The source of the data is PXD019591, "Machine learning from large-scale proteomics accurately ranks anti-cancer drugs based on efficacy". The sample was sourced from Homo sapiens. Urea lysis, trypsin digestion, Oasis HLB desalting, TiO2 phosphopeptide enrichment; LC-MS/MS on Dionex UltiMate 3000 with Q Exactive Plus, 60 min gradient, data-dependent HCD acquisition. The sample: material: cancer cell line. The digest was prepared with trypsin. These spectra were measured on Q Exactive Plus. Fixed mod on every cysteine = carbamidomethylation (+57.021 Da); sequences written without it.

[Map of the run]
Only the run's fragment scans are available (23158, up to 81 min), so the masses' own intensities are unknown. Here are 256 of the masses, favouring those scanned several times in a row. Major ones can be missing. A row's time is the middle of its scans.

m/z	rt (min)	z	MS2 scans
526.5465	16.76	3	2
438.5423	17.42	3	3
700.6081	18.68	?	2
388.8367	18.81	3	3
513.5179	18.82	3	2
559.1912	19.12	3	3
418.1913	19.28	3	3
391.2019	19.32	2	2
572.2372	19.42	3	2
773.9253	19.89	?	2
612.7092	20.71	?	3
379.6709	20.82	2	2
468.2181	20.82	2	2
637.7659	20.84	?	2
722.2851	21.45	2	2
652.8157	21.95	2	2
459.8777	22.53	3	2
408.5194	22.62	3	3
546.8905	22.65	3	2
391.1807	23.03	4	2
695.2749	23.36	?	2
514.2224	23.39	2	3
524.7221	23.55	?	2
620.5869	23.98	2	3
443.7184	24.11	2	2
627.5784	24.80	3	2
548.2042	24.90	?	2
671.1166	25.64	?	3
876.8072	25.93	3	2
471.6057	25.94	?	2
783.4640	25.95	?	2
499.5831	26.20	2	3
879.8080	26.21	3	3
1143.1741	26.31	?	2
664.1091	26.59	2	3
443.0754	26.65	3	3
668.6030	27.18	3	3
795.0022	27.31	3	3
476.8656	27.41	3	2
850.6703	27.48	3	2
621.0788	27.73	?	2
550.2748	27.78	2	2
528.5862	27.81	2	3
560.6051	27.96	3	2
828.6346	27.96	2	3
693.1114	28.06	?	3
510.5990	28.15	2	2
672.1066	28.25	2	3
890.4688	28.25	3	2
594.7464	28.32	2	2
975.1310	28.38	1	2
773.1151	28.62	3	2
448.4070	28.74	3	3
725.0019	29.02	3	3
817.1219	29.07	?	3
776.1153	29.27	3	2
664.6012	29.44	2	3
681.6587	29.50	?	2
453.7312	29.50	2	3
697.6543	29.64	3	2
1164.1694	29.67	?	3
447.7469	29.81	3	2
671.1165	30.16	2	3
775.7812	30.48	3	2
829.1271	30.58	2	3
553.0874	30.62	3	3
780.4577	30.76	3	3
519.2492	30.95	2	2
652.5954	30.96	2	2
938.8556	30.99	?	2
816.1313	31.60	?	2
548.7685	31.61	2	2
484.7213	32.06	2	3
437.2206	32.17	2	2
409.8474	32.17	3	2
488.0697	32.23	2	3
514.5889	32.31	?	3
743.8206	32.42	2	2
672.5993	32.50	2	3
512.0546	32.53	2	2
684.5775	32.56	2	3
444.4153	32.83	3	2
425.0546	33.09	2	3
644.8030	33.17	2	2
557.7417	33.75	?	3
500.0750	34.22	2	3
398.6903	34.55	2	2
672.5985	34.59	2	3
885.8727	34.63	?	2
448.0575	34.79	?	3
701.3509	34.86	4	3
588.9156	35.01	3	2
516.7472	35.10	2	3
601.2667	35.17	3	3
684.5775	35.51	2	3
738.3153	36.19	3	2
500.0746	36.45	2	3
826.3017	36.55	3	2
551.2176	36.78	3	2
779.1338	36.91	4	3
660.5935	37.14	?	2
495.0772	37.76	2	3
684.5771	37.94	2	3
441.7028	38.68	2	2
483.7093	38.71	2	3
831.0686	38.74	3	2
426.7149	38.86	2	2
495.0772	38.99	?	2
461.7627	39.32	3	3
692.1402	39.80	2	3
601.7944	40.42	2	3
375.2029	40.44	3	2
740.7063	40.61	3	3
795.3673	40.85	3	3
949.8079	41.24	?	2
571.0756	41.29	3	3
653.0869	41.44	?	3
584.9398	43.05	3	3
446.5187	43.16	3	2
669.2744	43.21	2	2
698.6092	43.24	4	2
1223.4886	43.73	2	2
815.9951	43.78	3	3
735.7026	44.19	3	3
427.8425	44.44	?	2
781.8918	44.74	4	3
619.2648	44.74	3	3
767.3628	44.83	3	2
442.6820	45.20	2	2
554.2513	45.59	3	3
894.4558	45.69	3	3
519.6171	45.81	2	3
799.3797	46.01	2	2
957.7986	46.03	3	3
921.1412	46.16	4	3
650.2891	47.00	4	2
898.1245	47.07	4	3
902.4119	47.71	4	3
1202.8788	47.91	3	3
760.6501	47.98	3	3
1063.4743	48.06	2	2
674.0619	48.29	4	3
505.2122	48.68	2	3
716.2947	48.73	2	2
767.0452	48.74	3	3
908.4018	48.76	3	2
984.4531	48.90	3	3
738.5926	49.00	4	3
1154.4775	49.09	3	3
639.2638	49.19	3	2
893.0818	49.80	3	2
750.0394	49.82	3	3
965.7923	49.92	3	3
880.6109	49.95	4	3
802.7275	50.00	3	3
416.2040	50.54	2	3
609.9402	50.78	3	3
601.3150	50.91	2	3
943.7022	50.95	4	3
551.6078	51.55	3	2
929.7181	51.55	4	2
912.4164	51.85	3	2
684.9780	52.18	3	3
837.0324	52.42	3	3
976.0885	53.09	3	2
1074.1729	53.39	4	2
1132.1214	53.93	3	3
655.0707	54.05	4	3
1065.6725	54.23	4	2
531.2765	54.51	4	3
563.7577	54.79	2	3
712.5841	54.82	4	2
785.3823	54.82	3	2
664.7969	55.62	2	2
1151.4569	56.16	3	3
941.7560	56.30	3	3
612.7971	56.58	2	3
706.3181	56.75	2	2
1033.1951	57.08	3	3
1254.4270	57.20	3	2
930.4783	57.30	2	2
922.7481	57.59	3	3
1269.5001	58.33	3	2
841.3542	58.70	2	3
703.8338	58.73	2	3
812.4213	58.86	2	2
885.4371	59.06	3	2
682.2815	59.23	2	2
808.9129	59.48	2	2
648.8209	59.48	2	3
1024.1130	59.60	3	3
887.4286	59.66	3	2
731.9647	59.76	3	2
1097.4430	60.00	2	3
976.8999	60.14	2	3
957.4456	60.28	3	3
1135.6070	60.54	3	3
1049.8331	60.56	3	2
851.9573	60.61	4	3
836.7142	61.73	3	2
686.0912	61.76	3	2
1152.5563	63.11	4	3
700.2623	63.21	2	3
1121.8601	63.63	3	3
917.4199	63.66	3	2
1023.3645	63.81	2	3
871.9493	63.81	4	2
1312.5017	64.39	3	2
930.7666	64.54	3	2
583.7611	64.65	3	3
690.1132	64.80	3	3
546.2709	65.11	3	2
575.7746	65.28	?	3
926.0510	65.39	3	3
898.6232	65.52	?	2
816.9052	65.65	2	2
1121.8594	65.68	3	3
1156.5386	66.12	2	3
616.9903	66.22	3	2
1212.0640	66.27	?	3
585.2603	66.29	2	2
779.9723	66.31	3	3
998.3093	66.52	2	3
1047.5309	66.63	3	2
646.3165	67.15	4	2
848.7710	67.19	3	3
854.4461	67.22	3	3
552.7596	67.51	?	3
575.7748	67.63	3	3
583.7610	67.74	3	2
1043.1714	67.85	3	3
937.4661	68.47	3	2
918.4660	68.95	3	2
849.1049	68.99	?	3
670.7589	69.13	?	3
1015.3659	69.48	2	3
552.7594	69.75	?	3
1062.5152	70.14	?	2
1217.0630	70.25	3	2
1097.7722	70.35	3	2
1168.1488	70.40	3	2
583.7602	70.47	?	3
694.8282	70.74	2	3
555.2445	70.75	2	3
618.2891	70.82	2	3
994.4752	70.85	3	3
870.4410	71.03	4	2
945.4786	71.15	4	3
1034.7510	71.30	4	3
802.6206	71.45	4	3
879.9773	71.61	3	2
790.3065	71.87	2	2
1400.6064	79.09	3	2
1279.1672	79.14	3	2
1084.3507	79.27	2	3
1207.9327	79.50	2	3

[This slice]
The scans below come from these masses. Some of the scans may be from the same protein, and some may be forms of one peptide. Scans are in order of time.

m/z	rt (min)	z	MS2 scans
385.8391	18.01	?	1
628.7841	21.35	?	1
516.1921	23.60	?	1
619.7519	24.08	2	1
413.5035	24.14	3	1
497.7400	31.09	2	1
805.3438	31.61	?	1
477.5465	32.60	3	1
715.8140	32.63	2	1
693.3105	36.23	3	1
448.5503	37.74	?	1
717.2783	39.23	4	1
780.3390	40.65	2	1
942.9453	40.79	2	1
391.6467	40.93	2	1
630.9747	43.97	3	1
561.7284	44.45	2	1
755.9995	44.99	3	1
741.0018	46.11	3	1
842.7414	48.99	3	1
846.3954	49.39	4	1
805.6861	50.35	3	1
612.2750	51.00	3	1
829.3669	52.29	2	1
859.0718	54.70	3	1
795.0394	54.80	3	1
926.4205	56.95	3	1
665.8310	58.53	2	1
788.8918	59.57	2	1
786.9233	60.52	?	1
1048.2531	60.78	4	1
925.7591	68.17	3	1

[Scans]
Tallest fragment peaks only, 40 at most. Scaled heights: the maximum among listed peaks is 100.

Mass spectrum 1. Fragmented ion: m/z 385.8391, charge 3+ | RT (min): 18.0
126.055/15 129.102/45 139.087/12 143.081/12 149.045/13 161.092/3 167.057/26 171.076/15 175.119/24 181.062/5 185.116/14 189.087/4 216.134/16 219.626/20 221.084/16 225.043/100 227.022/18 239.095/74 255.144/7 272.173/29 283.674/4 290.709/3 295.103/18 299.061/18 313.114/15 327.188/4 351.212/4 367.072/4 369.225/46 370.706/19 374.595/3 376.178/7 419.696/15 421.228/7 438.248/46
Peak identities:
y1 175.119
y2 272.173
y3 369.225
y3++ 185.116
y6++ 376.178
y7++ 419.696
y2-NH3 255.144
y3-H2O 351.212
y4-H3PO4 438.248
y4-H3PO4++ 219.626
y5-H3PO4++ 283.674
y6-H3PO4++ 327.188
y7-H3PO4++ 370.706
y8-H3PO4++ 421.228
a2 189.087
Peptide: ESTSSKS(ph)PPR
Confidence: secure, 99%

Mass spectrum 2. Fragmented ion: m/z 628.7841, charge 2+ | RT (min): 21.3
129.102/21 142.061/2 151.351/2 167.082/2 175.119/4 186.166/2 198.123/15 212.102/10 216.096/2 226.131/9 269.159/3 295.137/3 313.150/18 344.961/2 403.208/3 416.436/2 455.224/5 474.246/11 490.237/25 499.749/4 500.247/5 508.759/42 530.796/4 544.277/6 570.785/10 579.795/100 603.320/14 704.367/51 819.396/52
Peak identities:
y1 175.119
y3 403.208
y4 490.237
y5 603.320
y6 704.367
y7 819.396
y8++ 474.246
y9-H3PO4++ 508.759
y10-H3PO4++ 544.277
b3-H3PO4 212.102
b5-H3PO4 455.224
precursor-H3PO4++ 579.795
Peptide: AAS(ph)KDTISNNR
Confidence: secure, 99%

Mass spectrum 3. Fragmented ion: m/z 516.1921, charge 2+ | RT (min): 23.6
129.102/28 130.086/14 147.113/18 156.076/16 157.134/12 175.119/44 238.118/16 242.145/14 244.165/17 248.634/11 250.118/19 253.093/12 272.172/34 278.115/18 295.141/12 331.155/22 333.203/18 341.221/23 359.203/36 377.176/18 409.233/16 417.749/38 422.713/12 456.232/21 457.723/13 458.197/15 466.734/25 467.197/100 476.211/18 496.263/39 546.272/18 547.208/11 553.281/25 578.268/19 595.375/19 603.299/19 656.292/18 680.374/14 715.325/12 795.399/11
Peak identities:
y1 175.119
y2 272.172
y3 359.203
y4 496.263
y4++ 248.634
y5 656.292
y6++ 377.176
b3-H3PO4 278.115
Peptide: (pyro)-QS(ph)PCHSPR
Confidence: secure, 99%

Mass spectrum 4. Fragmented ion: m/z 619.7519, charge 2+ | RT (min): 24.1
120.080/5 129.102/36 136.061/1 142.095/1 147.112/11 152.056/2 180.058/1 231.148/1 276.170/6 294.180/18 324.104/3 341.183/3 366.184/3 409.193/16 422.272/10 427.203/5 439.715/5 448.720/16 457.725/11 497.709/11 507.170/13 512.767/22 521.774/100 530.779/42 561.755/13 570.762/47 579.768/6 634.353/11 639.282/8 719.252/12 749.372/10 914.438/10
Peak identities:
y1 147.112
y2 294.180
y3 422.272
y5 634.353
b2 324.104
y1-H2O 129.102
y2-H2O 276.170
b4-H3PO4 507.170
b6-H3PO4 719.252
b8-H3PO4++ 497.709
precursor-H3PO4++ 570.762
internal PDK 341.183
imm F 120.080
Peptide: RS(ph)NS(ph)PDKFK
Confidence: secure, 99%

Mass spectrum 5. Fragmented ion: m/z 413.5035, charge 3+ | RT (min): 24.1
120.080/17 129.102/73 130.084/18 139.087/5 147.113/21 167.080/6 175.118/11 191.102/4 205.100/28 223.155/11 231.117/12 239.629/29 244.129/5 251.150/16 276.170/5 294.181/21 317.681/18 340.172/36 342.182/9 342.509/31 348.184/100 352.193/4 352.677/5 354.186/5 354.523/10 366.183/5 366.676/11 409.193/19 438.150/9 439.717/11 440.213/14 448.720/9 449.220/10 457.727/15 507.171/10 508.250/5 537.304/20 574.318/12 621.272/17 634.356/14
Same neutral mass as scan 4, at another charge and at about the same time. Recurring here: scan 4's y1, y2 and y5.
Peak identities:
y1 147.113
y2 294.181
y4 537.304
y5 634.356
y5++ 317.681
b3 438.150
y1-H2O 129.102
y1-NH3 130.084
y2-H2O 276.170
y6-H3PO4++ 352.193
b3-H3PO4 340.172
b4-H3PO4 507.171
imm F 120.080
Peptide: RS(ph)NS(ph)PDKFK
Confidence: secure, 99%

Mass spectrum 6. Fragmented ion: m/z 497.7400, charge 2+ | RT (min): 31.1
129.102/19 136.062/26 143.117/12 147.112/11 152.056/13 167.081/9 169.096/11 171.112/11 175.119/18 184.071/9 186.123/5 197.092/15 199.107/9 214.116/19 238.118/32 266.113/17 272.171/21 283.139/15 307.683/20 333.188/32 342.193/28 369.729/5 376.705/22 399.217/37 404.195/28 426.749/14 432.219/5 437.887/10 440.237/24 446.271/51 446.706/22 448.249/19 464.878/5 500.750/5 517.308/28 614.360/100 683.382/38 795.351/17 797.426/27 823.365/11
Peak identities:
y1 175.119
y3 333.188
y4 446.271
y5 517.308
y6 614.360
y6++ 307.683
b2 214.116
y7-H3PO4 683.382
y7-H3PO4++ 342.193
y8-H3PO4 797.426
y8-H3PO4++ 399.217
b2-NH3 197.092
b3-H3PO4 283.139
a2 186.123
internal LG-CO 143.117
internal PA 169.096
internal LG 171.112
Peptide: VNS(ph)PALGTR
Confidence: secure, 99%

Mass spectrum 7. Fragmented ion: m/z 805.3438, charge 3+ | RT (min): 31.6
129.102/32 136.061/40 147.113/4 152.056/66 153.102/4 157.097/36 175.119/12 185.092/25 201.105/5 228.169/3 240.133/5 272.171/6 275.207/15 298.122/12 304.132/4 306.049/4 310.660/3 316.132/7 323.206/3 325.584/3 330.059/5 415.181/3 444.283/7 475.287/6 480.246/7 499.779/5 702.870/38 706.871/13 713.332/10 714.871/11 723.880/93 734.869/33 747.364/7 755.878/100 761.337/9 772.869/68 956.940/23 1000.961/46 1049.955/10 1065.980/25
Peak identities:
y1 147.113
y2 275.207
y4 475.287
y19++ 1049.955
b2 185.092
b3 316.132
y1-H2O 129.102
y13-H3PO4++ 713.332
y19-H3PO4++ 1000.961
b3-H2O 298.122
a2 157.097
Peptide: SPMSTNSSVHTGS(ph)DVEQDAEKK
Confidence: uncertain, 60%
Competing matches: SPMSTNSSVHT(ph)GSDVEQDAEKK [outside chance, 25%]
Same sequence; the site is what is uncertain.

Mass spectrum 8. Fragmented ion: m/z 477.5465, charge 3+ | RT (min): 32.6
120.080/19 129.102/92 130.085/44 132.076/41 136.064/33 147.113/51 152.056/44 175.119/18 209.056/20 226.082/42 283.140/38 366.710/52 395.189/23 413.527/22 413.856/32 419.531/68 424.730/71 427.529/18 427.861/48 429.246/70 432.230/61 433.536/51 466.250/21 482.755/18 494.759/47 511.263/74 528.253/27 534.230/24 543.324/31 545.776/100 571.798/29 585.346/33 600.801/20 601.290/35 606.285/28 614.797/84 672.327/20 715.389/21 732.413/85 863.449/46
Peak identities:
y1 147.113
y4 429.246
y5 585.346
y6 732.413
y6++ 366.710
y7 863.449
y7++ 432.230
y8++ 482.755
y9++ 511.263
y1-H2O 129.102
y1-NH3 130.085
y6-NH3 715.389
y10-H3PO4++ 545.776
b2-NH3 226.082
internal PGQ 283.140
imm F 120.080
Peptide: NQS(ph)GTMFRPGQK
Confidence: secure, 99%

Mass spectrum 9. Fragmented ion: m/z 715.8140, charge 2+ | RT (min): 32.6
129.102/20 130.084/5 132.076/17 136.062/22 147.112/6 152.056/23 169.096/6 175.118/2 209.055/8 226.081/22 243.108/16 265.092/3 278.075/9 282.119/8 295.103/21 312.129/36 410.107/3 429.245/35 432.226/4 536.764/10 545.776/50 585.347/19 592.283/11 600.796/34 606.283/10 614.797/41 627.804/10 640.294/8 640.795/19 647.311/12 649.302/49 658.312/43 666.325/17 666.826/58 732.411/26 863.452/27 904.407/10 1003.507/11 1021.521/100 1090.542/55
The same neutral mass as scan 8, at another charge and at about the same time. The peaks in common include that scan's y1, y4, y5, y6, y7 and y7++.
Peak identities:
y1 147.112
y4 429.245
y5 585.347
y6 732.411
y7 863.452
y7++ 432.226
y9 1021.521
b2 243.108
b3 410.107
y1-H2O 129.102
y1-NH3 130.084
y9-H2O 1003.507
y10-H3PO4 1090.542
y10-H3PO4++ 545.776
b2-NH3 226.081
b3-H3PO4 312.129
b8-H3PO4 904.407
precursor-H3PO4++ 666.826
Peptide: NQS(ph)GTMFRPGQK
Confidence: secure, 99%

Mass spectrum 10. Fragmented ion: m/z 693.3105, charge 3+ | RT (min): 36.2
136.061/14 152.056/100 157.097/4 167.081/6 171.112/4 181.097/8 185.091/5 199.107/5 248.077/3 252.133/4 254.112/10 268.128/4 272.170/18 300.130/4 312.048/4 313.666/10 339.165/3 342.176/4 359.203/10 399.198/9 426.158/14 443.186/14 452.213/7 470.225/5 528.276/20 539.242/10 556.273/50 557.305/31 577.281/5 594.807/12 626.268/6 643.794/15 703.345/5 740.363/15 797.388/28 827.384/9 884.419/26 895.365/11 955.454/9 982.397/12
Peak identities: -
Peptide: not identified

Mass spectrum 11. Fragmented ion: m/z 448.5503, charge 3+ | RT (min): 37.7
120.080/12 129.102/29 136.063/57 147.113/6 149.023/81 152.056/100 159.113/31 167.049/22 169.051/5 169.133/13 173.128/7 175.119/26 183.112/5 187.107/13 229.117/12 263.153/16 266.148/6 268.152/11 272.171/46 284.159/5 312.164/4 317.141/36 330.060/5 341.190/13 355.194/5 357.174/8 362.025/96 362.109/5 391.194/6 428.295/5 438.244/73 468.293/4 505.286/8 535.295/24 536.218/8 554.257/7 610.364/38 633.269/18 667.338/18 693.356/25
Peak identities:
y1 175.119
y2 272.171
y4 536.218
y5 633.269
y5++ 317.141
b2 229.117
b3 357.174
y3-H3PO4 341.190
y4-H3PO4 438.244
y5-H3PO4++ 268.152
b5-H2O 535.295
b7-H2O 693.356
internal APP 266.148
internal PVS 284.159
internal PVSA 355.194
internal PPS(ph) 362.109
Peptide: LDQPVSAPPS(ph)PR
Confidence: secure, 99%

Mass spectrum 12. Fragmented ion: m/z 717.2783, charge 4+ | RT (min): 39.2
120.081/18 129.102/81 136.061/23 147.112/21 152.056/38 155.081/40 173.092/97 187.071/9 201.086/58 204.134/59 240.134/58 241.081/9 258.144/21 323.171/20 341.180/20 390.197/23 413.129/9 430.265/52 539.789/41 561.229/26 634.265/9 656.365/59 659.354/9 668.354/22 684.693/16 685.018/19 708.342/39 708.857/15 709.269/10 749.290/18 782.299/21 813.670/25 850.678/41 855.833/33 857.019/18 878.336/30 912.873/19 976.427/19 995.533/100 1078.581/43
Peak identities:
y1 147.112
y2 204.134
y4 390.197
y6 634.265
y7 749.290
y8 878.336
y10++ 561.229
b2 201.086
y1-H2O 129.102
y14-H3PO4++ 782.299
y15-H3PO4++ 855.833
y17-H3PO4++ 976.427
a2 173.092
imm F 120.081
Peptide: AEEGDADEKLFEES(ph)DDKEDEDADGK
Confidence: probable, 90%

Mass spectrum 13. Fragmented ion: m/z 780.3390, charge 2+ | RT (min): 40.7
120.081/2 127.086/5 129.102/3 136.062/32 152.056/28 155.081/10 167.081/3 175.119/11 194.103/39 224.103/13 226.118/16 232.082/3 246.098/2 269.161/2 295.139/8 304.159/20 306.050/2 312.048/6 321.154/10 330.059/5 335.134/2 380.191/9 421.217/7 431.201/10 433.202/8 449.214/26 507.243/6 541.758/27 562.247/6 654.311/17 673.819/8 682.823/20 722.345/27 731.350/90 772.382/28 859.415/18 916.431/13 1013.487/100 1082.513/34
Peak identities:
y1 175.119
y2 304.159
y3 433.202
y4 562.247
y6 772.382
y7 859.415
y8 916.431
y9 1013.487
y9++ 507.243
b2 155.081
b4 380.191
y10-H3PO4 1082.513
y10-H3PO4++ 541.758
y12-H3PO4++ 654.311
y13-H3PO4++ 682.823
b5-H3PO4 449.214
a2 127.086
precursor-H3PO4++ 731.350
internal PQ 226.118
Peptide: PGPQS(ph)PGSPLEEER
Confidence: secure, 99%

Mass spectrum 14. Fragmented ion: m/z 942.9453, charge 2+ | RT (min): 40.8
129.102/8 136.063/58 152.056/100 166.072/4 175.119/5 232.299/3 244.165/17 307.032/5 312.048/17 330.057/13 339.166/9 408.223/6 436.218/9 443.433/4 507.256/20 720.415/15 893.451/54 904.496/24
Peak identities:
y2 244.165
b4 339.166
b5 436.218
b6 507.256
y1-H2O 129.102
y7-H3PO4 720.415
y9-H3PO4 904.496
a5 408.223
Peptide: (pyro)-QGLGPASTTSPSPGPRS(ph)PK
Confidence: probable, 85%

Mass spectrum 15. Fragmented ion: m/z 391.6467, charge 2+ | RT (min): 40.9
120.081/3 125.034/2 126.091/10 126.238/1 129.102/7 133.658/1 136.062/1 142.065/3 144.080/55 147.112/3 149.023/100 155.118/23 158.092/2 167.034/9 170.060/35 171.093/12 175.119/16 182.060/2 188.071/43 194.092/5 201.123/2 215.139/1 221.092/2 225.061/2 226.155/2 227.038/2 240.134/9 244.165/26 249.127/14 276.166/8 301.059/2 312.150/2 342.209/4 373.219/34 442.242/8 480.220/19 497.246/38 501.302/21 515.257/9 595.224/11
Peak identities: -
Peptide: unidentified

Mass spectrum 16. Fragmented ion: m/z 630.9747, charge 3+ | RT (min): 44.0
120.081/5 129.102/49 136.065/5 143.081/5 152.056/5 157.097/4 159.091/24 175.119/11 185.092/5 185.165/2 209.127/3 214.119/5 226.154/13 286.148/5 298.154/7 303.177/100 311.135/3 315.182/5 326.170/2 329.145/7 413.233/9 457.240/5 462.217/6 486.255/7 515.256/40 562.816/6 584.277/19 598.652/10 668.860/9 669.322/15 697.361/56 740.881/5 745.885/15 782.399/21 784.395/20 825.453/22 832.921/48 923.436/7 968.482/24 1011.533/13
Peak identities:
y1 175.119
y2 303.177
y4 515.256
y7 923.436
y7++ 462.217
b2 226.154
b3++ 157.097
b5 457.240
b7 669.322
b8 782.399
b9 968.482
y2-NH3 286.148
y5-H3PO4 584.277
y6-H3PO4 697.361
y7-H3PO4 825.453
y7-H3PO4++ 413.233
y8-H3PO4 1011.533
y9-H3PO4++ 562.816
y13-H3PO4++ 740.881
y14-H3PO4++ 784.395
y15-H3PO4++ 832.921
b2-NH3 209.127
b14-H3PO4++ 745.885
internal PS 185.092
internal WK 315.182
internal PDL 326.170
internal PSGS 329.145
imm W 159.091
Peptide: KPSGSPDLWKLS(ph)PDQR
Confidence: secure, 99%

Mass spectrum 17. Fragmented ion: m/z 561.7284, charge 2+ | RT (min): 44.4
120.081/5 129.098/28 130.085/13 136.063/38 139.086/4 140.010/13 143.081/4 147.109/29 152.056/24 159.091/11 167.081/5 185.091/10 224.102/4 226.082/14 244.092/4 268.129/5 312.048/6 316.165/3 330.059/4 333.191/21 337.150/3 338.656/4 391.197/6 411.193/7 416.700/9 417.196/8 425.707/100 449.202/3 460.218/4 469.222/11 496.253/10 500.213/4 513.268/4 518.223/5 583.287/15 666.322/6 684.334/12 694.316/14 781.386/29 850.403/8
Peak identities:
y2 333.191
y3 496.253
y4 583.287
y5 684.334
y6 781.386
y6++ 391.197
y1-NH3 130.085
y2-NH3 316.165
y5-H2O 666.322
y7-H3PO4 850.403
y7-H3PO4++ 425.707
y8-H3PO4++ 469.222
b3-H3PO4 244.092
internal PTSY 449.202
imm W 159.091
Peptide: SSS(ph)PTSYWK
Confidence: secure, 98%

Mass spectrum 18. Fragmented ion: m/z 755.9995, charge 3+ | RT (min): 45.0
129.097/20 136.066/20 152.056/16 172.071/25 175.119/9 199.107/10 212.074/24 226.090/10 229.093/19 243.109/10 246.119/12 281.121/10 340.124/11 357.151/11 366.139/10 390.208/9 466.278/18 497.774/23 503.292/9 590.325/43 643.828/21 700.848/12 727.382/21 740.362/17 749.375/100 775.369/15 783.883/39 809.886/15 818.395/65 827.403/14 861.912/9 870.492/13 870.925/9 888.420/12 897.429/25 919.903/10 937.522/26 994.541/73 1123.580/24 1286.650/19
Peak identities:
y1 175.119
y3 390.208
y4 503.292
y5 590.325
y6 727.382
y8 937.522
y9 994.541
y9++ 497.774
y10 1123.580
y11 1286.650
y11++ 643.828
y12++ 700.848
y13++ 749.375
y16++ 919.903
b2 172.071
b3 229.093
b4 357.151
y13-H2O++ 740.362
y14-H3PO4++ 783.883
y15-H3PO4++ 827.403
y16-H3PO4++ 870.925
b4-NH3 340.124
internal GGQ 243.109
Peptide: NGGQASSS(ph)PNYEGPLHSLQSR
Confidence: probable, 95%

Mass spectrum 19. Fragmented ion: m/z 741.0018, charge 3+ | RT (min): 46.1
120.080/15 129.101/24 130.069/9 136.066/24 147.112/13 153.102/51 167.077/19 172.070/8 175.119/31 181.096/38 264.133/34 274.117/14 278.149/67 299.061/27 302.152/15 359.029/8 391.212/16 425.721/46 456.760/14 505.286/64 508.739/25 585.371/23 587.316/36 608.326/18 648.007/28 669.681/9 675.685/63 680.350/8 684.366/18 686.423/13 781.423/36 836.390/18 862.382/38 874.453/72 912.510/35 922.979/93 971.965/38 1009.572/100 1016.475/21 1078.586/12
Peak identities:
y1 175.119
y5 585.371
y6 686.423
y8 912.510
y8++ 456.760
y9 1009.572
y9++ 505.286
y18++ 971.965
y10-H3PO4 1078.586
y11-H3PO4++ 608.326
y13-H3PO4++ 680.350
y17-H3PO4++ 874.453
y18-H3PO4++ 922.979
b2-H3PO4 181.096
b3-H3PO4 278.149
Peptide: T(ph)PPSTTVGSHS(ph)PPETPVLTR
Confidence: secure, 98%

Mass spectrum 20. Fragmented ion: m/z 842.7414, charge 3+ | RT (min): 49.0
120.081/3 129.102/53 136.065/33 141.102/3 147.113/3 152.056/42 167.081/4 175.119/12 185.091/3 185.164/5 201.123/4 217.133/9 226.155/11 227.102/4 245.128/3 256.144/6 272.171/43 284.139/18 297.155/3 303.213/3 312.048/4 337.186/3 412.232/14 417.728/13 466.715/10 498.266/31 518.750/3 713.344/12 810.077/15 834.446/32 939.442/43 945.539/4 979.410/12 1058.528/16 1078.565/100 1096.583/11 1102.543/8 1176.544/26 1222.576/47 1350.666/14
Peak identities:
y1 175.119
y2 272.171
y4 498.266
y8++ 466.715
y10 1176.544
b2 226.155
b7 713.344
b9 939.442
b10++ 518.750
b11 1222.576
b12 1350.666
y8-H3PO4 834.446
y8-H3PO4++ 417.728
y10-H3PO4 1078.565
y19-H3PO4++ 1058.528
precursor-H3PO4+++ 810.077
internal PS-H2O 167.081
internal PS 185.091
internal PF-CO 217.133
internal PE 227.102
internal PF 245.128
internal PW-CO 256.144
internal PW 284.139
internal PWK 412.232
imm F 120.081
Peptide: KPSPSESPEPWKPFPAVS(ph)PEPR
Confidence: secure, 99%

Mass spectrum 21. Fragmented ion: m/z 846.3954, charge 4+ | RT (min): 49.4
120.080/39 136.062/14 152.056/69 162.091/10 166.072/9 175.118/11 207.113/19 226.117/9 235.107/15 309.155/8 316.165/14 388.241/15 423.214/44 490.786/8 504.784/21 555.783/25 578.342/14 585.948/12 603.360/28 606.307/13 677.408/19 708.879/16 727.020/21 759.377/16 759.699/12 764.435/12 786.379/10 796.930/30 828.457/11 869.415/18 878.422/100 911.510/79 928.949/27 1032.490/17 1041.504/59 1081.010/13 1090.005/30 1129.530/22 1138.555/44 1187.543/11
Peak identities:
y1 175.118
y3 388.241
y8++ 423.214
y22++ 1187.543
b2 235.107
b5 603.360
y11-H3PO4++ 555.783
y12-H3PO4++ 606.307
y15-H3PO4++ 786.379
y17-H3PO4++ 878.422
y18-H3PO4++ 928.949
y20-H3PO4++ 1041.504
y22-H3PO4++ 1138.555
b3-H2O 316.165
b8-H3PO4 911.510
b9-H3PO4++ 504.784
a2 207.113
internal PQ 226.117
imm F 120.080
Peptide: FSVIRPQT(ph)PPPQTPSSCLTPVS(ph)PGTSDGRR
Confidence: probable, 85%

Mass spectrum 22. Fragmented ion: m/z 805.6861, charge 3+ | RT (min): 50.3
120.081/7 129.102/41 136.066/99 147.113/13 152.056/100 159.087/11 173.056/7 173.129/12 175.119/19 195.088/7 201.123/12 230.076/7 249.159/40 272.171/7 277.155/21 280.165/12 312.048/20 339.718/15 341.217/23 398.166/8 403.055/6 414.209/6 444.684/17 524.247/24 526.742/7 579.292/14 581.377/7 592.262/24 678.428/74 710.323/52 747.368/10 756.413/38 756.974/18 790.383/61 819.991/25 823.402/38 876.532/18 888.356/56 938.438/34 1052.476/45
Peak identities:
y1 147.113
y7 888.356
y7++ 444.684
b2 195.088
b5 524.247
b6 710.323
b7 823.402
b8 938.438
b9 1052.476
b9++ 526.742
b10++ 592.262
y1-H2O 129.102
y5-H3PO4 579.292
y7-H3PO4 790.383
Peptide: HGTDLWIDNMSSAVPNHS(ph)PEK
Confidence: secure, 99%

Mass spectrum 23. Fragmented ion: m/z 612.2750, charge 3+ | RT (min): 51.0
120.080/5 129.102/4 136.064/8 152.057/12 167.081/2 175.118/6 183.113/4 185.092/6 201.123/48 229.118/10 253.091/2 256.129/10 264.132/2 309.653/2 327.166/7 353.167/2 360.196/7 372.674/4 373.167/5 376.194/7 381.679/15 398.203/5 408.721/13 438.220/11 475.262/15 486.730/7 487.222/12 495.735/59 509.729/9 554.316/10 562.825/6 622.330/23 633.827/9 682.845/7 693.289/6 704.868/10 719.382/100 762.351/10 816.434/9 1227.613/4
Peak identities:
y1 175.118
y3 376.194
y4 475.262
y5 622.330
y6 719.382
y6++ 360.196
y7 816.434
y7++ 408.721
b2 229.118
b4 373.167
y11-H3PO4 1227.613
b10-H3PO4++ 509.729
a2 201.123
internal HD 253.091
imm F 120.080
Peptide: DLGSHDNLS(ph)PPFVNSR
Confidence: secure, 98%

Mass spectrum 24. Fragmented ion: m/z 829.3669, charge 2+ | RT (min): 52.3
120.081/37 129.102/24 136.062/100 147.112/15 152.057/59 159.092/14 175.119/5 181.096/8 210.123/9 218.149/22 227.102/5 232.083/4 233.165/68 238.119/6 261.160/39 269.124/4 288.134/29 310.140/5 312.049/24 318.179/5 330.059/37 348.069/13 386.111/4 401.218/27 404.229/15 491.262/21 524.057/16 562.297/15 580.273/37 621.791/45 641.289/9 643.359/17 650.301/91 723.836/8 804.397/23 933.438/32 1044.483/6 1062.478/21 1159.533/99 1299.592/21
Peak identities:
y1 147.112
y2 218.149
y3 404.229
y4 491.262
y5 562.297
y7 804.397
y8 933.438
y9 1062.478
y10 1159.533
y10++ 580.273
b2 261.160
b3 318.179
y1-H2O 129.102
y9-H2O 1044.483
y11-H3PO4++ 621.791
y12-H3PO4 1299.592
y12-H3PO4++ 650.301
y13-H3PO4++ 723.836
b4-H3PO4 401.218
a2 233.165
internal PE 227.102
internal FGT(ph) 386.111
imm F 120.081
imm W 159.092
Peptide: IFGT(ph)PEENQASWAK
Confidence: secure, 99%

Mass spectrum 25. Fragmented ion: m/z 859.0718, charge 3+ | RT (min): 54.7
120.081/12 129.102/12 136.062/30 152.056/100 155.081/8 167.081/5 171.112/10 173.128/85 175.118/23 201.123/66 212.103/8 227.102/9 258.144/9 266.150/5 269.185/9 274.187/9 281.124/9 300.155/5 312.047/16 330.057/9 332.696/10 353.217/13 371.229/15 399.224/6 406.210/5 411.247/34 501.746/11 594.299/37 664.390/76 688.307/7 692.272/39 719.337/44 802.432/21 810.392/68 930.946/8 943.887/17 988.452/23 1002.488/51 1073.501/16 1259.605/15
Peak identities:
y1 175.118
y2 274.187
y3 411.247
y6 664.390
y6++ 332.696
y13++ 688.307
b2 201.123
b4 371.229
b4-H2O 353.217
a2 173.128
internal GEL 300.155
internal LGLD 399.224
Peptide: SLLGLDSGELQSGPESSSS(ph)PGVHVR
Confidence: uncertain, 45%
Competing matches: SLLGLDSGELQSGPESS(ph)SSPGVHVR [outside chance, 15%]; SLLGLDSGELQSGPES(ph)SSSPGVHVR [outside chance, 15%]; SLLGLDSGELQSGPESSS(ph)SPGVHVR [outside chance, 10%]
Same sequence; the site is what is uncertain.

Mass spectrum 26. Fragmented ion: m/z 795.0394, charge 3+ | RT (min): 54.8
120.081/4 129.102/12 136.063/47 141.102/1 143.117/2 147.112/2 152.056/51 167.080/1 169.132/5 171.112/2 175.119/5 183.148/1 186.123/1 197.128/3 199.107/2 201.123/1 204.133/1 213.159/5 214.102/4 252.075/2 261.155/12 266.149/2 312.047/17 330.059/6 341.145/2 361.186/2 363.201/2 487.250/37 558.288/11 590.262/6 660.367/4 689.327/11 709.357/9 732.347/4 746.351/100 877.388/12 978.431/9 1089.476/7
Peak identities:
y1 147.112
y2 261.155
y4 487.250
y5 558.288
y6 689.327
y8 877.388
y9 978.431
y1-H2O 129.102
b2-NH3 199.107
internal PEN 341.145
Peptide: KSS(ph)PGTQDLLGIQTGMMAPENK
Confidence: favoured, 70%
Competing matches: KS(ph)SPGTQDLLGIQTGMMAPENK [outside chance, 10%]; KSSPGT(ph)QDLLGIQTGMMAPENK [outside chance, 5%]
Same sequence; the site is what is uncertain.

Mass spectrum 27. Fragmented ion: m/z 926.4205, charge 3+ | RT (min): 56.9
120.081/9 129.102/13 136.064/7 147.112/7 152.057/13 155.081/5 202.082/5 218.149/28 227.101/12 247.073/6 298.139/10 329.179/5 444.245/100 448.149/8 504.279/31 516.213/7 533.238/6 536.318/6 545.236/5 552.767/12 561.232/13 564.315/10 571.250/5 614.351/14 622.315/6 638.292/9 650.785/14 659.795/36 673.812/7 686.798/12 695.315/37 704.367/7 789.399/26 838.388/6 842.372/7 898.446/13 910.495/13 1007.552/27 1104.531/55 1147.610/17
Peak identities:
y1 147.112
y2 218.149
y4 444.245
y6 614.351
y9 910.495
y10 1007.552
y10++ 504.279
y16++ 838.388
b2 247.073
b4 448.149
b5 561.232
y1-H2O 129.102
y3-H2O 329.179
y12-H3PO4 1147.610
y16-H3PO4++ 789.399
b8-NH3 842.372
a5 533.238
internal PG 155.081
internal SN 202.082
internal PE 227.101
internal PEA 298.139
internal PPAQGI 564.315
imm F 120.081
Peptide: MDSNIQGIENPGFEAS(ph)PPAQGIPEAK
Confidence: probable, 90%

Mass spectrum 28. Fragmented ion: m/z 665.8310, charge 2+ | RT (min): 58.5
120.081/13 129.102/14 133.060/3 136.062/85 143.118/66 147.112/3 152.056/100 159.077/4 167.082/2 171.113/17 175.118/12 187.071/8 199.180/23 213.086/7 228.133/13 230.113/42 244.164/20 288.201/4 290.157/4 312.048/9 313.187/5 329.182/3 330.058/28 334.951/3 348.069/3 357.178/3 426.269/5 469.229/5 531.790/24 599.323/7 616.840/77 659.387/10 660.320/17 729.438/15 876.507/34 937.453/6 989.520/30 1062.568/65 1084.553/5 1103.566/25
Peak identities:
y1 147.112
y2 244.164
b2 171.113
b3 228.133
b4 357.178
y1-H2O 129.102
y3-H3PO4 313.187
y4-H3PO4 426.269
y6-H3PO4 729.438
y7-H3PO4 876.507
y9-H3PO4 1062.568
y9-H3PO4++ 531.790
b9-H3PO4 989.520
a2 143.118
a4 329.182
precursor-H3PO4++ 616.840
internal GE-CO 159.077
internal GE 187.071
imm F 120.081
Peptide: GIGEFFRLS(ph)PK
Confidence: secure, 99%

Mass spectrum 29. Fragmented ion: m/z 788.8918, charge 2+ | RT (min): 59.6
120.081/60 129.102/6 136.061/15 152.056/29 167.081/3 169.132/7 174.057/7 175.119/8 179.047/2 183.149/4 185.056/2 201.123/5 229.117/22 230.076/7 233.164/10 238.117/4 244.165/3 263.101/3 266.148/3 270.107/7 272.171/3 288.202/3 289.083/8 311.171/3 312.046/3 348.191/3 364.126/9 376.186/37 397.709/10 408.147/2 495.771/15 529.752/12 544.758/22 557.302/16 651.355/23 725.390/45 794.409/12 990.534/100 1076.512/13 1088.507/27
Peak identities:
y1 175.119
y5 557.302
y7 725.390
y10 1088.507
y10++ 544.758
b2 229.117
b3 376.186
y8-H3PO4 794.409
y8-H3PO4++ 397.709
y10-H3PO4 990.534
y10-H3PO4++ 495.771
a2 201.123
a3 348.191
internal DF 263.101
internal PAP 266.148
internal PVS(ph) 364.126
imm F 120.081
Peptide: IDFIPVS(ph)PAPSPTR
Confidence: secure, 99%

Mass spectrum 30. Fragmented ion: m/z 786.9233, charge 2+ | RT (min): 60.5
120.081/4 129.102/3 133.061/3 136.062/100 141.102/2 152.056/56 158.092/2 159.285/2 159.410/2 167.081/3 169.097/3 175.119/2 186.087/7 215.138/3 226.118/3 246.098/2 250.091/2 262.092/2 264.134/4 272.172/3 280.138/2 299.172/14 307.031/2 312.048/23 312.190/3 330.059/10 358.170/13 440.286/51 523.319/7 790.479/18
Peak identities:
y4 440.286
b2 186.087
b3 299.172
y1-H2O 129.102
y5-H3PO4 523.319
y8-H3PO4 790.479
a2 158.092
internal AGP 226.118
Peptide: NALTTLAGPLT(ph)PPVK
Confidence: probable, 90%

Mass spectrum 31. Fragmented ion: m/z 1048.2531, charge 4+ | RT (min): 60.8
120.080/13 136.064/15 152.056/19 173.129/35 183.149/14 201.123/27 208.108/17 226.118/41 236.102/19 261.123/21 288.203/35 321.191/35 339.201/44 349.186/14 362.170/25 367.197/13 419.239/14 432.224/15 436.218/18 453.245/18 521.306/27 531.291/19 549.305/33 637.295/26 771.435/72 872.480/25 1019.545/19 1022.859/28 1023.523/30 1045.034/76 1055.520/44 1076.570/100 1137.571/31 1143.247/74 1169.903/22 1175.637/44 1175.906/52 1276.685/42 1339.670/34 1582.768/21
Peak identities:
y7 771.435
y8 872.480
y9 1019.545
y10 1076.570
y11 1175.637
y12 1276.685
y20++ 1045.034
y30++ 1582.768
y30+++ 1055.520
y33+++ 1175.906
b2 201.123
a2 173.129
internal PY 261.123
internal PYT 362.170
imm F 120.080
Peptide: TVSS(ph)PIPYTPS(ph)PSSSRPISPGLSYASHTVGFTPPTSLTR
Confidence: outside chance, 35%
Competing matches: TVSSPIPYT(ph)PS(ph)PSSSRPISPGLSYASHTVGFTPPTSLTR [outside chance, 15%]; TVS(ph)SPIPYTPSPSSSRPIS(ph)PGLSYASHTVGFTPPTSLTR [outside chance, 10%]; TVS(ph)SPIPYTPS(ph)PSSSRPISPGLSYASHTVGFTPPTSLTR [outside chance, 5%]
Same sequence; the site is what is uncertain.

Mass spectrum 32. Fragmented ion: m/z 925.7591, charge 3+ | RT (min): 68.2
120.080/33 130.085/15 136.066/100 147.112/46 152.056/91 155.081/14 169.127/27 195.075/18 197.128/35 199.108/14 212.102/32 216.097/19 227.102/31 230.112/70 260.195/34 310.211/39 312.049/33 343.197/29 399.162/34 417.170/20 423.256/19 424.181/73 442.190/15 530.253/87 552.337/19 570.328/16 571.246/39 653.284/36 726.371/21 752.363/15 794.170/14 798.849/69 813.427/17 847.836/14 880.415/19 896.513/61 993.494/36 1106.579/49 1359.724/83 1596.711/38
Peak identities:
y1 147.112
y2 260.195
y3 423.256
y4 570.328
y13++ 847.836
b2 216.097
b4 417.170
b5 530.253
b7 726.371
y1-NH3 130.085
y13-H3PO4 1596.711
y13-H3PO4++ 798.849
b4-H2O 399.162
internal IPV 310.211
internal PVILE 552.337
imm F 120.080
Peptide: NTSNIPVILEPETEES(ph)ENEFYIK
Confidence: favoured, 80%
Competing matches: NTSNIPVILEPET(ph)EESENEFYIK [outside chance, 10%]
Same sequence; the site is what is uncertain.

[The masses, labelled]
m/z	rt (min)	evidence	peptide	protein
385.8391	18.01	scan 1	ESTSSKS(ph)PPR	GTF2I
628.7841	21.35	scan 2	AAS(ph)KDTISNNR	TRIP12
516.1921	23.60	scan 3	(pyro)-QS(ph)PCHSPR	NFATC3
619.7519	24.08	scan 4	RS(ph)NS(ph)PDKFK	CCDC6
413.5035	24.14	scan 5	RS(ph)NS(ph)PDKFK	CCDC6
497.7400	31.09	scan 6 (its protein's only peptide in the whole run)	VNS(ph)PALGTR	ZNF34 (rests on one peptide)
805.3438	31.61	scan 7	SPMSTNSSVHTGS(ph)DVEQDAEKK (site uncertain)	ZMYND8
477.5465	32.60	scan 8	NQS(ph)GTMFRPGQK	PEX1
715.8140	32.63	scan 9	NQS(ph)GTMFRPGQK	PEX1
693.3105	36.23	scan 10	unknown	-
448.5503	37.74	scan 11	LDQPVSAPPS(ph)PR	CCDC6
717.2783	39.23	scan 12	AEEGDADEKLFEES(ph)DDKEDEDADGK	HTATSF1
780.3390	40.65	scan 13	PGPQS(ph)PGSPLEEER	NCF1B (or a close relative)
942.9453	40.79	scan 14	(pyro)-QGLGPASTTSPSPGPRS(ph)PK	ARHGAP4
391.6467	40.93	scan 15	unknown	-
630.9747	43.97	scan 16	KPSGSPDLWKLS(ph)PDQR	CHAMP1
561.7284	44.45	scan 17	SSS(ph)PTSYWK	MYO18A
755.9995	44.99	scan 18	NGGQASSS(ph)PNYEGPLHSLQSR	TCF4
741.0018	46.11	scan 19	T(ph)PPSTTVGSHS(ph)PPETPVLTR	ZMYND8
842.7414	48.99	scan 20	KPSPSESPEPWKPFPAVS(ph)PEPR	CHAMP1
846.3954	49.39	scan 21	FSVIRPQT(ph)PPPQTPSSCLTPVS(ph)PGTSDGRR	SLX4
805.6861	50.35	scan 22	HGTDLWIDNMSSAVPNHS(ph)PEK	ARFGAP2
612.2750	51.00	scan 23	DLGSHDNLS(ph)PPFVNSR	TCF4
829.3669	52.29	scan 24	IFGT(ph)PEENQASWAK	JPT1
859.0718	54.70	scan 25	SLLGLDSGELQSGPESSSS(ph)PGVHVR (site uncertain)	TSC2
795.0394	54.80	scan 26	KSS(ph)PGTQDLLGIQTGMMAPENK (site uncertain)	CEP170
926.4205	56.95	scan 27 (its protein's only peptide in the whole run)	MDSNIQGIENPGFEAS(ph)PPAQGIPEAK	VSIR (rests on one peptide)
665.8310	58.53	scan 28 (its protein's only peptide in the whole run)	GIGEFFRLS(ph)PK	PCLAF (rests on one peptide)
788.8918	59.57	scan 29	IDFIPVS(ph)PAPSPTR	PABIR1
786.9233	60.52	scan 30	NALTTLAGPLT(ph)PPVK	NELFA
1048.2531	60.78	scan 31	TVSS(ph)PIPYTPS(ph)PSSSRPISPGLSYASHTVGFTPPTSLTR (only a guess)	CCDC6, if the peptide is right
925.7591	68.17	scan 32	NTSNIPVILEPETEES(ph)ENEFYIK (site uncertain)	MIS18BP1

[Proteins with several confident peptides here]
- Scans 4, 5 and 11: 2 peptides of Coiled-coil domain-containing protein 6 (CCDC6, Q16204). These scans cover residues 235-246 and 416-424 of its 474 residues. Scan 31 may belong here too.
- Scans 7 and 19: 2 peptides of MYND-type zinc finger-containing chromatin reader ZMYND8 (ZMYND8, Q9ULU4). These scans cover residues 432-453 and 746-765 of its 1186 residues.
- Scans 16 and 20: 2 peptides of Chromosome alignment-maintaining phosphoprotein 1 (CHAMP1, Q96JM3). These scans cover residues 280-301 and 441-456 of its 812 residues.
- Scans 18 and 23: 2 peptides of Transcription factor 4 (TCF4, P15884). These scans cover residues 84-99 and 365-385 of its 667 residues.